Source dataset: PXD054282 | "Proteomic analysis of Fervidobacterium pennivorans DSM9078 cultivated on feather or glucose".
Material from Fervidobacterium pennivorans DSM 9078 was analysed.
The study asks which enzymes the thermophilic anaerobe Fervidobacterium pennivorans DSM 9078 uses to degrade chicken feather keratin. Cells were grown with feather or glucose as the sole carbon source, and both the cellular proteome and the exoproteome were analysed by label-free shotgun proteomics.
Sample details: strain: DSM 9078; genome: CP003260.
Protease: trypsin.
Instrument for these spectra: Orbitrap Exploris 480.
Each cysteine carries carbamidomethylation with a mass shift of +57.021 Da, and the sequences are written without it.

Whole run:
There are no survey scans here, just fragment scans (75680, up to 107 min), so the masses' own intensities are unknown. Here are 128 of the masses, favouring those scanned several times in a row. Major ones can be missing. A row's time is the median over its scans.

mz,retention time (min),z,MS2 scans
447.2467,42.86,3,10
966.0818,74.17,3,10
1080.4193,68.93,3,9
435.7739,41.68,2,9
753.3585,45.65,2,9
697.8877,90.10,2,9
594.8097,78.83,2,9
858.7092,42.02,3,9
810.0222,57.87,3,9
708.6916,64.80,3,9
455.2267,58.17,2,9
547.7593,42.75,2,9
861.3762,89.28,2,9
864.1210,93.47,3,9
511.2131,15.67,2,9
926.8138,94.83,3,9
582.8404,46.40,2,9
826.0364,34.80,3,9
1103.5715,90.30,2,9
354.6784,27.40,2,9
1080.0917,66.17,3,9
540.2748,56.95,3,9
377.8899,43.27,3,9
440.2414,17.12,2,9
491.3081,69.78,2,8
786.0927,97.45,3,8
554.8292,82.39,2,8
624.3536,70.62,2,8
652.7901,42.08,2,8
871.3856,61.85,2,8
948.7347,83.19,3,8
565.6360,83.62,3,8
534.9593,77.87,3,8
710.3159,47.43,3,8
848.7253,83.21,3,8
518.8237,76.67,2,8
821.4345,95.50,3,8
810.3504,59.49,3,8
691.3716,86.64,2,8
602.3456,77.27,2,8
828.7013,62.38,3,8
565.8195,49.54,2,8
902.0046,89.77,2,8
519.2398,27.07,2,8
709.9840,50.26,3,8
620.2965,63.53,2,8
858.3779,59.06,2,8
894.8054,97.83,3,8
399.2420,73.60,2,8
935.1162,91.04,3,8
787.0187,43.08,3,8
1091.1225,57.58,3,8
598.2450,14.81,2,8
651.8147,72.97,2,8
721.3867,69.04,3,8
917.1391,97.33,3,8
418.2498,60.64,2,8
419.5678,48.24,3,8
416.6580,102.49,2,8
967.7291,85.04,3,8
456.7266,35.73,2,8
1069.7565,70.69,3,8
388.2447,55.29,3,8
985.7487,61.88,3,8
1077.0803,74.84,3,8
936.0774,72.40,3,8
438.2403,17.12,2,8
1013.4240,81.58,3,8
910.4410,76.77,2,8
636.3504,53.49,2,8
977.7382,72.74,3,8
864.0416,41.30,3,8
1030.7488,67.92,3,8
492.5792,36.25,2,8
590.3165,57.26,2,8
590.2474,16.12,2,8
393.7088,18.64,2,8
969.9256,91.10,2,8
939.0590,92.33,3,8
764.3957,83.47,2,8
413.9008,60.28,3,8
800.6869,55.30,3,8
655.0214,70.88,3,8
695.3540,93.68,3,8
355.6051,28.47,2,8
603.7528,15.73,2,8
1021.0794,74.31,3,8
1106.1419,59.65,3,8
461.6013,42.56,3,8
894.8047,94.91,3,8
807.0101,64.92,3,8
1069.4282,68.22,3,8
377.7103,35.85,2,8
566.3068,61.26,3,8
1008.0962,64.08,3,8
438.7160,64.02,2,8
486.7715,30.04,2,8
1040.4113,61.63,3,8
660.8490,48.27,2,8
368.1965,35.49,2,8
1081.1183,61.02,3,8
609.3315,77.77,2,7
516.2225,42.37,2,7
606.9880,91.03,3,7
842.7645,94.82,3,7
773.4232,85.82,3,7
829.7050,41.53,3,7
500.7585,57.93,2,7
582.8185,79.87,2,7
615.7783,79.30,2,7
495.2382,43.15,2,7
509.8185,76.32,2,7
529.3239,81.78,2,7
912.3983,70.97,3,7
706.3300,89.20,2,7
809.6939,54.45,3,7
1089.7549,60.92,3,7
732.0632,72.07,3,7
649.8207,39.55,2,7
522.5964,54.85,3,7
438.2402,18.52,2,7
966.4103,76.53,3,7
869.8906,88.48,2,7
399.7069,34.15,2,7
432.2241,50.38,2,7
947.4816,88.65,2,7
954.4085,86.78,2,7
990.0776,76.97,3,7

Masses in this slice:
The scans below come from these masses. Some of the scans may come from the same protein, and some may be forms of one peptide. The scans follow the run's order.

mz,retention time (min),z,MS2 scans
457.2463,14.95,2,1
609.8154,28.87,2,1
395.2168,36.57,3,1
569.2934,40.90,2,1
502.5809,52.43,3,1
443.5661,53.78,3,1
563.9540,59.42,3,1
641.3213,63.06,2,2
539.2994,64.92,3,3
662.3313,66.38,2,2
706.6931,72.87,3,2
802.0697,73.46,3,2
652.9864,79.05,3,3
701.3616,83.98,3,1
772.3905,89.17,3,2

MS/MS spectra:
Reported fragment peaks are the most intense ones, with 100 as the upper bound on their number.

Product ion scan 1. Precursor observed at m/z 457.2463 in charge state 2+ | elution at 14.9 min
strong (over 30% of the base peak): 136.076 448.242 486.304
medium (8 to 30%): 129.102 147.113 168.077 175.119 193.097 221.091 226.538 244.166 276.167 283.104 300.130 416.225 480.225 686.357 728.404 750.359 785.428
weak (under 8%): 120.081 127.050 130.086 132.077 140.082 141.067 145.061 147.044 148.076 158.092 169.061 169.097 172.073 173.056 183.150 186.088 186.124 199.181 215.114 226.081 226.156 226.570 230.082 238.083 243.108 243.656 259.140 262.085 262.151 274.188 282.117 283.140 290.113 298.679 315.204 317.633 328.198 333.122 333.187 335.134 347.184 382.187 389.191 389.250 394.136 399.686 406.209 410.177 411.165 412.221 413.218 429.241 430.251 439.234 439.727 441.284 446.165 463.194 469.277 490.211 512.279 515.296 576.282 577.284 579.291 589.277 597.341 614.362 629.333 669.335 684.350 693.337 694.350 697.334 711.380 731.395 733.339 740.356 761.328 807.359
First choice: QGNQPLTR (confidence 99%)
Assignments: 158.092 [a2], 168.077 [b2-H2O], 169.061 [b2-NH3], 175.119 [y1], 186.088 [b2], 243.656 [y4^2], 259.140 [y2-NH3], 276.167 [y2], 282.117 [b3-H2O], 283.104 [b3-NH3], 298.679 [y5-H2O^2], 300.130 [b3], 389.250 [y3], 410.177 [b4-H2O], 411.165 [b4-NH3], 448.242 [p-H2O^2], 469.277 [y4-NH3], 486.304 [y4], 597.341 [y5-NH3], 614.362 [y5], 711.380 [y6-NH3], 728.404 [y6], 785.428 [y7]

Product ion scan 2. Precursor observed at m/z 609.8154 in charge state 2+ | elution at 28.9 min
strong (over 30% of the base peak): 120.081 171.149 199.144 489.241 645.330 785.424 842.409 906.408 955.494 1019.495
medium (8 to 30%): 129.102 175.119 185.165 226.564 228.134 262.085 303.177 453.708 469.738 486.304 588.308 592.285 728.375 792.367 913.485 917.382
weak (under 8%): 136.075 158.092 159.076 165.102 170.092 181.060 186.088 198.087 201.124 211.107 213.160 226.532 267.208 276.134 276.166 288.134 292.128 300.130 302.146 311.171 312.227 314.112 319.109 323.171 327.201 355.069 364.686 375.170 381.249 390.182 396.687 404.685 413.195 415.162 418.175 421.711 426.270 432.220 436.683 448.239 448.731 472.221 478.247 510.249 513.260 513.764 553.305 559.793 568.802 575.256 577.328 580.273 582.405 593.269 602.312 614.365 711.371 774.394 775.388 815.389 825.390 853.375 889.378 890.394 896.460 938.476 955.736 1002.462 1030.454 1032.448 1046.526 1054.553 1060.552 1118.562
Against scan 1, this peptide measures about 305.14 Da heavier. Shared peaks include that scan's y1, y2, y4, y5 and y7.
First choice: GTFQGNQPLTR (confidence 95%)
Assignments: 120.081 [immonium F], 158.092 [y1-NH3], 159.076 [b2], 175.119 [y1], 276.166 [y2], 288.134 [b3-H2O], 448.239 [y8-H2O^2], 448.731 [y8-NH3^2], 486.304 [y4], 614.365 [y5], 711.371 [y6-NH3], 785.424 [y7], 896.460 [y8-NH3], 913.485 [y8], 1060.552 [y9]
Another precursor seems to contribute: VVINM[Oxidation]GVGEGAR, charge 2, m/z 609.32; its peaks: 199.144 [b2], 303.177 [y3], 312.227 [b3], 426.270 [b4], 432.220 [y4], 489.241 [y5], 588.308 [y6], 645.330 [y7], 792.367 [y8], 906.408 [y9], 1019.495 [y10], 1118.562 [y11]

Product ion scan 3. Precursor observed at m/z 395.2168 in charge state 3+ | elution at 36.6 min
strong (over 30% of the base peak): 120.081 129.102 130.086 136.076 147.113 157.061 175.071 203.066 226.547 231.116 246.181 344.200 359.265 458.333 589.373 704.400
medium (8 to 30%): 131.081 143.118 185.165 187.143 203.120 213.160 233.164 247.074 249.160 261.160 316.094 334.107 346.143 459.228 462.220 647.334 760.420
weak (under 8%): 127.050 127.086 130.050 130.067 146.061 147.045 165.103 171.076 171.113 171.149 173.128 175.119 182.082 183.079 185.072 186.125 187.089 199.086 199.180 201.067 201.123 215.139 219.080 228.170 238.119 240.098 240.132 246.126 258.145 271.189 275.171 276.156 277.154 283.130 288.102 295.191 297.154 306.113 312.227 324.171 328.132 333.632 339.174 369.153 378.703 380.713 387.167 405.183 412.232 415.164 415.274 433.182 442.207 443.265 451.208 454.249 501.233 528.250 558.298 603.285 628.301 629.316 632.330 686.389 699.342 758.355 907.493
First choice: YIFLGKGEEK (confidence 99%)
Assignments: 120.081 [immonium F], 129.102 [y1-H2O], 130.067 [y2-NH3^2], 130.086 [y1-NH3], 136.076 [immonium Y], 147.113 [y1], 249.160 [a2], 258.145 [y2-H2O], 276.156 [y2], 277.154 [b2], 324.171 [y6^2], 380.713 [y7^2], 454.249 [y8^2], 462.220 [y4], 647.334 [y6], 760.420 [y7], 907.493 [y8]

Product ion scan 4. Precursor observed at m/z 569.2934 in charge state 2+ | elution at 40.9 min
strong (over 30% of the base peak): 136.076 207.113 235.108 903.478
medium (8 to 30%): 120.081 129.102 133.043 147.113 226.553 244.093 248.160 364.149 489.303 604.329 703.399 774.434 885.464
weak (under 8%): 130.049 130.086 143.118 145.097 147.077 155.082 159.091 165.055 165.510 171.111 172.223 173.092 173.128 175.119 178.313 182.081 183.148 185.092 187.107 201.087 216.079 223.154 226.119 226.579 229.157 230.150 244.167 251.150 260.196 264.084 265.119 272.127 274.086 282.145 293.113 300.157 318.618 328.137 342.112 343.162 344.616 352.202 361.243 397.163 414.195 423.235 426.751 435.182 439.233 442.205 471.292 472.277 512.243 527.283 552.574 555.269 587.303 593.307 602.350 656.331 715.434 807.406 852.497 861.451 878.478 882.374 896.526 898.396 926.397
First choice: AYEAVDQLTK (confidence 99%)
Assignments: 129.102 [y1-H2O], 130.086 [y1-NH3], 136.076 [immonium Y], 143.118 [int(AV-CO)], 147.113 [y1], 171.111 [int(AV)], 173.092 [int(EA-CO)], 201.087 [int(EA)], 207.113 [a2], 230.150 [y2-H2O], 235.108 [b2], 244.093 [int(DQ)], 248.160 [y2], 265.119 [int(YE-CO)], 282.145 [int(EAV-H2O)], 293.113 [int(YE)], 300.157 [int(EAV)], 343.162 [int(VDQ)], 352.202 [y6^2], 361.243 [y3], 364.149 [b3], 414.195 [int(AVDQ)], 435.182 [b4], 471.292 [y4-H2O], 472.277 [y4-NH3], 489.303 [y4], 587.303 [y5-NH3], 604.329 [y5], 703.399 [y6], 774.434 [y7], 885.464 [y8-H2O], 903.478 [y8]

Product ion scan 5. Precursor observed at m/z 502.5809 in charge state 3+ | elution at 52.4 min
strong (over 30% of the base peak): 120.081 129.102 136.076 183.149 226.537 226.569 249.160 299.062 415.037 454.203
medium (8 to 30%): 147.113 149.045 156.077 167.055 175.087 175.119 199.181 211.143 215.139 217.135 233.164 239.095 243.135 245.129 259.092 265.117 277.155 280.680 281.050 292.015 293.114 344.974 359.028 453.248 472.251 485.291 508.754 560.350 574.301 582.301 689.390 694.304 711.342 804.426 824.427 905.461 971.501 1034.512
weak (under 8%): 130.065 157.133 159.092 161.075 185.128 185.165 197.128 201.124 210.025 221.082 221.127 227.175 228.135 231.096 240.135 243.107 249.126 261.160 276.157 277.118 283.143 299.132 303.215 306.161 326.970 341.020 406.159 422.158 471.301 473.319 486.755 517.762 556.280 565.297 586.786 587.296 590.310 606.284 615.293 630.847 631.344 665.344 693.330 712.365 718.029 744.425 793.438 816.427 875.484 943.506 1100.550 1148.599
First choice: LYEEFLEKPNSH (confidence 99%)
Assignments: 120.081 [immonium F], 136.076 [immonium Y], 156.077 [y1], 243.107 [y2], 249.160 [a2], 277.155 [b2], 283.143 [y5-NH3^2], 406.159 [int(EEF)], 422.158 [int(YEE)], 454.203 [y4], 517.762 [b8-H2O^2], 582.301 [y5], 606.284 [y10-H2O^2], 615.293 [y10^2], 693.330 [y6-H2O], 711.342 [y6], 824.427 [y7], 971.501 [y8], 1034.512 [b8-H2O]

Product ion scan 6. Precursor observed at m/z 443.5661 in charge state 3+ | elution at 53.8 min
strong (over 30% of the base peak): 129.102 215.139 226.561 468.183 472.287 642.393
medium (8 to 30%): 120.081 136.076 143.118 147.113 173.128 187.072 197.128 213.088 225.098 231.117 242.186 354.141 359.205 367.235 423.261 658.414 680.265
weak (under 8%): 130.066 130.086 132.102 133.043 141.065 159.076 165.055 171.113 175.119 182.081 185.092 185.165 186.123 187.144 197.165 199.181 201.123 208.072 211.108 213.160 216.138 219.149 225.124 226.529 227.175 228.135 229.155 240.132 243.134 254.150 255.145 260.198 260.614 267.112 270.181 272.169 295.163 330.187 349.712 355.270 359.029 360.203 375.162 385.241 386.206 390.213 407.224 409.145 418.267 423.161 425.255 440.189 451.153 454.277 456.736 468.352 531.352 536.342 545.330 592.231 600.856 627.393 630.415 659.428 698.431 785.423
First choice: SHENPDIIKLY (confidence 99%)
Assignments: 136.076 [immonium Y], 182.081 [y1], 225.098 [b2], 295.163 [y2], 354.141 [b3], 423.261 [y3], 440.189 [a4], 451.153 [b4-NH3], 468.183 [b4], 536.342 [y4], 680.265 [b6]

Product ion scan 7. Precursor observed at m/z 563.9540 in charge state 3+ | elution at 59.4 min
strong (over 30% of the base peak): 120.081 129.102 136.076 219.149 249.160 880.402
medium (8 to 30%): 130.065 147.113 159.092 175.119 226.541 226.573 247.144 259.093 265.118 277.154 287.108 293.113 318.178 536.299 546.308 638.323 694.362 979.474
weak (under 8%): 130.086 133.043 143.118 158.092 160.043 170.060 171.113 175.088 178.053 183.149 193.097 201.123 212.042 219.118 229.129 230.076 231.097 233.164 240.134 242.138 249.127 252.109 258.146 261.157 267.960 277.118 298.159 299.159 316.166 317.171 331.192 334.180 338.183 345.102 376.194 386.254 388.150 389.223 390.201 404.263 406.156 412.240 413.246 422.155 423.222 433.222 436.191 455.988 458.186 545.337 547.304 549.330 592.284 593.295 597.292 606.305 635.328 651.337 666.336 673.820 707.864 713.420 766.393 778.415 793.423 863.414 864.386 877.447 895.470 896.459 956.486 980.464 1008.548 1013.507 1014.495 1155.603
First choice: LYEEFLEKPNSHIA (confidence 40%) or anything else (confidence 60%)
Assignments: 120.081 [immonium F], 136.076 [immonium Y], 249.160 [a2], 277.154 [b2], 338.183 [int(SHI)], 388.150 [int(EEF-H2O)], 390.201 [int(EFL)], 406.156 [int(EEF)], 422.155 [int(YEE)], 436.191 [int(PNSH)], 638.323 [y6], 877.447 [y8-H2O], 895.470 [y8], 1008.548 [y9], 1155.603 [y10]

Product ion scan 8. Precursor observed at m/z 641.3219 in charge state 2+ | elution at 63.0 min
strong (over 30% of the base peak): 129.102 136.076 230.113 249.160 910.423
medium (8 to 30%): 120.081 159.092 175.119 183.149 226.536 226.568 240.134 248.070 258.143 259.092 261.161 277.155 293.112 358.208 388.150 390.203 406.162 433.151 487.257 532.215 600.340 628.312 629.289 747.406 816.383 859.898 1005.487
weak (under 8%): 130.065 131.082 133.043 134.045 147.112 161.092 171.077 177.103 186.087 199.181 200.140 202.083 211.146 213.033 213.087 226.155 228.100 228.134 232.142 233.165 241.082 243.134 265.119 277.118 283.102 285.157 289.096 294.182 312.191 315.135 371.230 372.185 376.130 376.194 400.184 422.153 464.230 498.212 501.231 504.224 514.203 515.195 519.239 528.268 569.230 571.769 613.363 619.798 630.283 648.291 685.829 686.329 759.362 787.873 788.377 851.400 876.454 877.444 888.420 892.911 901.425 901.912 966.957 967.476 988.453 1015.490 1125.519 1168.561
Against scan 5, this peptide measures about 224.09 Da lighter. Shared peaks include scan 5's b2. Moved by the same mass: that scan's y4 to 230.113 (y2 here), y5 to 358.208 (y3 here), y6 to 487.257 (y4 here), y7 to 600.340 (y5 here), y8 to 747.406 (y6 here).
First choice: LYEEFLEKPN (confidence 99%)
Assignments: 120.081 [immonium F], 136.076 [immonium Y], 213.087 [y2-NH3], 230.113 [y2], 249.160 [a2], 277.155 [b2], 358.208 [y3], 371.230 [int(LEK)], 388.150 [int(EEF-H2O)], 390.203 [int(EFL)], 406.162 [int(EEF)], 487.257 [y4], 600.340 [y5], 747.406 [y6], 876.454 [y7], 988.453 [y8-NH3], 1005.487 [y8], 1168.561 [y9]

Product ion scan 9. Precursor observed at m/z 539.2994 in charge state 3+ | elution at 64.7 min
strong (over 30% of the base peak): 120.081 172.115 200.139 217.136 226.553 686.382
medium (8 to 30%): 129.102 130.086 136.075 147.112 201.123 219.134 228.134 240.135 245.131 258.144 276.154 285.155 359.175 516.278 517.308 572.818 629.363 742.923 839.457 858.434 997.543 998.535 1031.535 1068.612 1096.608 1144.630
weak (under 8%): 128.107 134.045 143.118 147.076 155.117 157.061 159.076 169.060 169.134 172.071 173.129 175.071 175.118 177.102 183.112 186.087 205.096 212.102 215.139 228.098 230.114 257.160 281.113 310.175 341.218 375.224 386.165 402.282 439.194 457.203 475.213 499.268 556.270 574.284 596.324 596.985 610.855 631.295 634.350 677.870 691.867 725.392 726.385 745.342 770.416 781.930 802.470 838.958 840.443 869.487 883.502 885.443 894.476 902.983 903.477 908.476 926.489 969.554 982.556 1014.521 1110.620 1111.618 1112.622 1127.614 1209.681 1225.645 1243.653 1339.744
First choice: MLNILNDRISAVEK (confidence 99%)
Assignments: 129.102 [y1-H2O], 130.086 [y1-NH3], 147.112 [y1], 217.136 [a2], 245.131 [b2], 258.144 [y2-H2O], 276.154 [y2], 341.218 [int(LNI)], 359.175 [b3], 375.224 [y3], 516.278 [y9^2], 572.818 [y10^2], 629.363 [y11^2], 677.870 [y12-NH3^2], 686.382 [y12^2], 726.385 [b13-H2O^2], 742.923 [y13^2], 802.470 [y7], 1014.521 [y9-NH3], 1031.535 [y9], 1127.614 [y10-NH3], 1144.630 [y10]

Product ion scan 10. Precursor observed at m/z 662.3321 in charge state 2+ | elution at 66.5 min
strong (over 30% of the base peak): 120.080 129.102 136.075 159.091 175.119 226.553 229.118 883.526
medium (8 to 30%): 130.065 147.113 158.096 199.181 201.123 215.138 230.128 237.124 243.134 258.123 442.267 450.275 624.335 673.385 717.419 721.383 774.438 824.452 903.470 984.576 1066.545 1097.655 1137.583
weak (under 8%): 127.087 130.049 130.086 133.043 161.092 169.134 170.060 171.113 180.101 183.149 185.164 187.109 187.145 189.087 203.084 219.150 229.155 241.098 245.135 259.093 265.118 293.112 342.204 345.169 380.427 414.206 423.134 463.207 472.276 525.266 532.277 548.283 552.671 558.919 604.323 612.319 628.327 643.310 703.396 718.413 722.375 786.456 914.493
Against scan 4, this peptide measures about 186.08 Da heavier. Shared peaks include scan 4's y1, y5, y6, y7 and y8.
First choice: WAYEAVDQLTK (confidence 99%)
Assignments: 129.102 [y1-H2O], 130.086 [y1-NH3], 136.075 [immonium Y], 147.113 [y1], 159.091 [immonium W], 230.128 [a2], 258.123 [b2], 472.276 [y4-NH3], 525.266 [y9-NH3^2], 604.323 [y5], 703.396 [y6], 774.438 [y7], 903.470 [y8], 1066.545 [y9], 1137.583 [y10]

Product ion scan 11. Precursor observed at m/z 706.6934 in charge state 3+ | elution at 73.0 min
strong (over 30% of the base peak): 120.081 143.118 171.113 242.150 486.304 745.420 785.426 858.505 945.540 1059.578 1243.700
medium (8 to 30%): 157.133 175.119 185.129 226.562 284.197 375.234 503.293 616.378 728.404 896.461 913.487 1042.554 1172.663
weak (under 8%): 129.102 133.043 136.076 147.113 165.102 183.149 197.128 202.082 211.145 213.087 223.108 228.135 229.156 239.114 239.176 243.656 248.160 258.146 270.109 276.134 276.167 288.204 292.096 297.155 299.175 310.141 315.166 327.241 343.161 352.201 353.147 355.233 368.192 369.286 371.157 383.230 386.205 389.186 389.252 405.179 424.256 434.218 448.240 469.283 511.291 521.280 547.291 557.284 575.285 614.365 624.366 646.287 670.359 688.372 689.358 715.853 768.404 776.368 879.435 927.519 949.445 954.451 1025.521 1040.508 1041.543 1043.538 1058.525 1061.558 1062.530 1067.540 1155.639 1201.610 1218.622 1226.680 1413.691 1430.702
Against scan 2, the neutral mass is about 899.44 Da heavier. Recurring here: scan 2's y1, y2, y4, y5 and y8. Shifted by that mass: that scan's b2 to 1058.525 (b11 here).
First choice: LGILSGM[Oxidation]PDGTFQGNQPLTR (confidence 99%)
Assignments: 120.081 [immonium F], 143.118 [a2], 171.113 [b2], 175.119 [y1], 243.656 [y4^2], 258.146 [int(LSG)], 270.109 [int(PDG)], 276.167 [y2], 284.197 [b3], 292.096 [int(SGM[Oxidation])], 299.175 [y5-NH3^2], 371.157 [int(PDGT)], 389.252 [y3], 405.179 [int(LSGM[Oxidation])], 448.240 [y8-H2O^2], 469.283 [y4-NH3], 486.304 [y4], 614.365 [y5], 646.287 [int(PDGTFQ)], 670.359 [b7-H2O], 688.372 [b7], 715.853 [y13^2], 728.404 [y6], 768.404 [y7-NH3], 785.426 [b8], 896.461 [y8-NH3], 913.487 [y8], 1040.508 [b11-H2O], 1042.554 [y9-H2O], 1043.538 [y9-NH3], 1058.525 [b11], 1201.610 [y11-NH3], 1218.622 [y11], 1413.691 [y13-NH3], 1430.702 [y13]
Another precursor seems to contribute: AVALNSLELQSLR, charge 2, m/z 707.41; its peaks: 242.150 [b3], 288.204 [y2], 355.233 [b4], 375.234 [y3], 503.293 [y4], 616.378 [y5], 745.420 [y6], 858.505 [y7], 945.540 [y8], 1059.578 [y9], 1172.663 [y10], 1243.700 [y11]

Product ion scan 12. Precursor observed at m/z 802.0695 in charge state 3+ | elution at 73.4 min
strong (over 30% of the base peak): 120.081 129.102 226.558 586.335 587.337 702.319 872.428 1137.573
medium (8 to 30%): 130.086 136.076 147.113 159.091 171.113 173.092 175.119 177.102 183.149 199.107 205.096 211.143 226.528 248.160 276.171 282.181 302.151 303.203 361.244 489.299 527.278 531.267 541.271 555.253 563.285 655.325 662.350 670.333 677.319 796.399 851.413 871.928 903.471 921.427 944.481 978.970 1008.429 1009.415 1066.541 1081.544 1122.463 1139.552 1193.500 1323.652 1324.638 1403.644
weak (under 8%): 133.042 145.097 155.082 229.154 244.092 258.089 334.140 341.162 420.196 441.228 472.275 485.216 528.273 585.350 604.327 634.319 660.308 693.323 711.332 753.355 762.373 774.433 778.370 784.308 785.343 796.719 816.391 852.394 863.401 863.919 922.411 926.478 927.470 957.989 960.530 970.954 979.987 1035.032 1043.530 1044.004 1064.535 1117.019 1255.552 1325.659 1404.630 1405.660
Compared with scan 10, this peptide measures about 1080.54 Da heavier. Shared peaks include that scan's y1, y5, y7, y8, y9 and y10.
First choice: ATFKDVPANHWAYEAVDQLTK (confidence 99%)
Assignments: 120.081 [immonium F], 129.102 [y1-H2O], 130.086 [y1-NH3], 136.076 [immonium Y], 145.097 [a2], 147.113 [y1], 155.082 [b2-H2O], 159.091 [immonium W], 173.092 [b2], 248.160 [y2], 302.151 [b3-H2O], 361.244 [y3], 420.196 [int(PANH)], 472.275 [y4-NH3], 489.299 [y4], 541.271 [b10^2], 563.285 [b5], 604.327 [y5], 634.319 [b11^2], 662.350 [b6], 774.433 [y7], 796.399 [p-NH3^3], 851.413 [b15^2], 863.401 [y15-NH3^2], 871.928 [y15^2], 872.428 [y15^2 M+1], 903.471 [y8], 926.478 [b9-H2O], 944.481 [b9], 978.970 [y17^2], 1066.541 [y9], 1081.544 [b10], 1137.573 [y10], 1323.652 [y11]

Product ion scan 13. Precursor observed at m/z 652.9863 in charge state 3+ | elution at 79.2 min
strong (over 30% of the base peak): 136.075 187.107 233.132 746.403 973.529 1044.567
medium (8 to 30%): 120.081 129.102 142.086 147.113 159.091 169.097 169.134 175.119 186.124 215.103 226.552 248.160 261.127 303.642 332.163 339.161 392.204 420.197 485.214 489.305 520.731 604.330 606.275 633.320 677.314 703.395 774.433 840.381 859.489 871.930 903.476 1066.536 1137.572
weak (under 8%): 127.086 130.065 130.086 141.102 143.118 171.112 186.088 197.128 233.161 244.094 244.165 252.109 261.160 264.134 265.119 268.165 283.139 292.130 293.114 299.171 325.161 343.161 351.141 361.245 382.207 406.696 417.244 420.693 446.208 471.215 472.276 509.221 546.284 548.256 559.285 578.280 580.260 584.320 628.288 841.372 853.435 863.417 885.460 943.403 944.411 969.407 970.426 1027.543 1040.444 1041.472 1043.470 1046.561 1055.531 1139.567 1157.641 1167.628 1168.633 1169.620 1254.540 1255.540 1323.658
Against scan 12, this peptide measures about 447.25 Da lighter. The peaks in common include that scan's y4, y5, y7, y8, y9, y10, y11 and y15^2. Shifted by that mass: that scan's b6 to 215.103 (b2 here).
First choice: DVPANHWAYEAVDQLTK (confidence 99%)
Assignments: 129.102 [y1-H2O], 130.086 [y1-NH3], 136.075 [immonium Y], 147.113 [y1], 159.091 [immonium W], 187.107 [a2], 215.103 [b2], 248.160 [y2], 268.165 [int(VPA)], 283.139 [int(PAN)], 343.161 [int(VDQ)], 361.245 [y3], 382.207 [int(VPAN)], 420.197 [int(PANH)], 446.208 [b8^2], 472.276 [y4-NH3], 489.305 [y4], 509.221 [int(ANHW)], 604.330 [y5], 606.275 [int(PANHW)], 677.314 [b12^2], 703.395 [y6], 774.433 [y7], 863.417 [y15-NH3^2], 871.930 [y15^2], 885.460 [y8-H2O], 903.476 [y8], 1066.536 [y9], 1137.572 [y10], 1254.540 [b11], 1255.540 [b11 M+1], 1323.658 [y11]
Another precursor seems to contribute: M[Oxidation]IANILSEIER, charge 2, m/z 652.85; its peaks: 175.119 [y1], 261.127 [b2], 332.163 [b3], 417.244 [y3], 546.284 [y4], 633.320 [y5], 746.403 [y6], 859.489 [y7], 973.529 [y8], 1044.567 [y9]

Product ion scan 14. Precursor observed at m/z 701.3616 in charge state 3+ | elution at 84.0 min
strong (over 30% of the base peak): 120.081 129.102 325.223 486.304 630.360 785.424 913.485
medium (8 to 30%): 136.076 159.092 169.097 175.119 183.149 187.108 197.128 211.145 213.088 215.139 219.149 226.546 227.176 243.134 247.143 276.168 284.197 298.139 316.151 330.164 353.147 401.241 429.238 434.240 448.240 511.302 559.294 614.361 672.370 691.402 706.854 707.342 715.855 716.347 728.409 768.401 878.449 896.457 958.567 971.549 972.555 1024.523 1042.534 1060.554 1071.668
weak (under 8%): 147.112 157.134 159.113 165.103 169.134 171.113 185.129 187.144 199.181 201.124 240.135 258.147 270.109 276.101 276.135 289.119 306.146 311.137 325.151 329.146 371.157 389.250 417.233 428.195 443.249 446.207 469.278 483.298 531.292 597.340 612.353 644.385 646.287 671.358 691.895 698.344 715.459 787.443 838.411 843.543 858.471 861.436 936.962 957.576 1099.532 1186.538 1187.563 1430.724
Relative to scan 11, this peptide measures about 16.00 Da lighter. Recurring here: that scan's y1, y2, y3, y4, y5, y6, y8 and y13^2. Shifted by that mass: scan 11's b7 to 672.370, b11 to 1042.534.
First choice: LGILSGMPDGTFQGNQPLTR (confidence 99%)
Assignments: 120.081 [immonium F], 171.113 [b2], 175.119 [y1], 240.135 [int(LSG-H2O)], 258.147 [int(LSG)], 270.109 [int(PDG)], 276.101 [int(SGM)], 276.168 [y2], 284.197 [b3], 306.146 [int(GTF)], 371.157 [int(PDGT)], 389.250 [y3], 448.240 [y8-H2O^2], 469.278 [y4-NH3], 486.304 [y4], 597.340 [y5-NH3], 614.361 [y5], 646.287 [int(PDGTFQ)], 672.370 [b7], 706.854 [y13-H2O^2], 707.342 [y13-NH3^2], 715.855 [y13^2], 728.409 [y6], 768.401 [y7-NH3], 785.424 [y7], 896.457 [y8-NH3], 913.485 [y8], 1024.523 [b11-H2O], 1042.534 [b11], 1060.554 [y9]

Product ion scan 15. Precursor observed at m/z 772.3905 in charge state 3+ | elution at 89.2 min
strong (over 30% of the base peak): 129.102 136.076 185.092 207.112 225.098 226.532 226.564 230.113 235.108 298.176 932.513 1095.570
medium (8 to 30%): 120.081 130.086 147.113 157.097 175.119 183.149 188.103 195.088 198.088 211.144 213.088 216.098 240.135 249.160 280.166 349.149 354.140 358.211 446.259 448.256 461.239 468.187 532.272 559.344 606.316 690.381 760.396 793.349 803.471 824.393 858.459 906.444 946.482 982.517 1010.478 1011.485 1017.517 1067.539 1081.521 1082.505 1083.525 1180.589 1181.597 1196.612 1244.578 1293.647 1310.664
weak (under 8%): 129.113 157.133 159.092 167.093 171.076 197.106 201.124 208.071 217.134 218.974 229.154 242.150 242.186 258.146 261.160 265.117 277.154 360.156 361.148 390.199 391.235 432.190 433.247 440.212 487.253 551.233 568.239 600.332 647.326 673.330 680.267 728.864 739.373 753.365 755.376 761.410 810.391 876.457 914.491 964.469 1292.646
Compared with scan 6, this peptide measures about 986.47 Da heavier. The peaks in common include that scan's b2, b3, b4 and b6.
First choice: SHENPDIIKLYEEFLEKPN (confidence 99%)
Assignments: 120.081 [immonium F], 136.076 [immonium Y], 197.106 [a2], 213.088 [y2-NH3], 225.098 [b2], 230.113 [y2], 354.140 [b3], 358.211 [y3], 440.212 [int(NPDI)], 468.187 [b4], 487.253 [y4], 600.332 [y5], 647.326 [b11-NH3^2], 680.267 [b6], 793.349 [b7], 876.457 [y7], 906.444 [b8], 1017.517 [b9-NH3], 1083.525 [b18-NH3^2], 1292.646 [b11-H2O], 1293.647 [b11-NH3], 1310.664 [b11]

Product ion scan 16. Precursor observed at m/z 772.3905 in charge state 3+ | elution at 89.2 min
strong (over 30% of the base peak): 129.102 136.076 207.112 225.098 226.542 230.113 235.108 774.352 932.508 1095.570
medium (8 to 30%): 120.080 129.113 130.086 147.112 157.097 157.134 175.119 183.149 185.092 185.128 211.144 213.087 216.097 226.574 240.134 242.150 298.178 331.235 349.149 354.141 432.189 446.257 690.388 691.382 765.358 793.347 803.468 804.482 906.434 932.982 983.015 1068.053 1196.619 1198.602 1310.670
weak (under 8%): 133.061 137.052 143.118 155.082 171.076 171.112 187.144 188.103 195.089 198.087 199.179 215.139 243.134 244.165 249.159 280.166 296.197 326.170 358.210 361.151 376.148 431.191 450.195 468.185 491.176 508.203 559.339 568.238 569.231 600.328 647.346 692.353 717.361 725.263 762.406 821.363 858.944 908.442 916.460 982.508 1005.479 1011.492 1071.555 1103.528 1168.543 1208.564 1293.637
Same precursor as scan 15 and at about the same time. The peaks in common include that scan's b3, b4, b7, b8, b11, y2, y3 and y5.
First choice: SHENPDIIKLYEEFLEKPN (confidence 99%)
Assignments: 120.080 [immonium F], 133.061 [y1], 136.076 [immonium Y], 213.087 [y2-NH3], 225.098 [b2], 230.113 [y2], 326.170 [int(PDI)], 354.141 [b3], 358.210 [y3], 468.185 [b4], 600.328 [y5], 793.347 [b7], 906.434 [b8], 1005.479 [y8], 1168.543 [y9], 1293.637 [b11-NH3], 1310.670 [b11]

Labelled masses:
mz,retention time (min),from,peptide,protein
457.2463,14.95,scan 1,QGNQPLTR,S-layer protein (H9UCJ1)
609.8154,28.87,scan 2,GTFQGNQPLTR,S-layer protein (H9UCJ1)
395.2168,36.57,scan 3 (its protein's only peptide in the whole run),YIFLGKGEEK,rnc (rests on one peptide)
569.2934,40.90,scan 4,AYEAVDQLTK,S-layer protein (H9UCJ1)
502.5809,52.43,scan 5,LYEEFLEKPNSH,"Hydrogenase, Fe-only (H9UA90)"
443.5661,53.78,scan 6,SHENPDIIKLY,"Hydrogenase, Fe-only (H9UA90)"
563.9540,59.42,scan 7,LYEEFLEKPNSHIA (only a guess),"Hydrogenase, Fe-only (H9UA90), if the peptide is right"
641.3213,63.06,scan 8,LYEEFLEKPN,"Hydrogenase, Fe-only (H9UA90)"
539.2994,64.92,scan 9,MLNILNDRISAVEK,S-layer protein (H9UCJ1)
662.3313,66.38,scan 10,WAYEAVDQLTK,S-layer protein (H9UCJ1)
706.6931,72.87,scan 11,LGILSGM[Oxidation]PDGTFQGNQPLTR,S-layer protein (H9UCJ1)
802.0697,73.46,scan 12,ATFKDVPANHWAYEAVDQLTK,S-layer protein (H9UCJ1)
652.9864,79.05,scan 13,DVPANHWAYEAVDQLTK,S-layer protein (H9UCJ1)
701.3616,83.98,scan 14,LGILSGMPDGTFQGNQPLTR,S-layer protein (H9UCJ1)
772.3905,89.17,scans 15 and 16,SHENPDIIKLYEEFLEKPN,"Hydrogenase, Fe-only (H9UA90)"

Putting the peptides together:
- Scans 1, 2, 4, 9, 10, 11, 12, 13 and 14: 8 peptides of S-layer protein (Ferpe_1133, H9UCJ1). These scans cover residues 21-61 and 71-84 of its 469 residues.
- Scans 5, 6, 8, 15 and 16: 4 peptides of Hydrogenase, Fe-only (Ferpe_0292, H9UA90). These scans cover residues 538-558 of its 588 residues. Scan 7 may belong here too.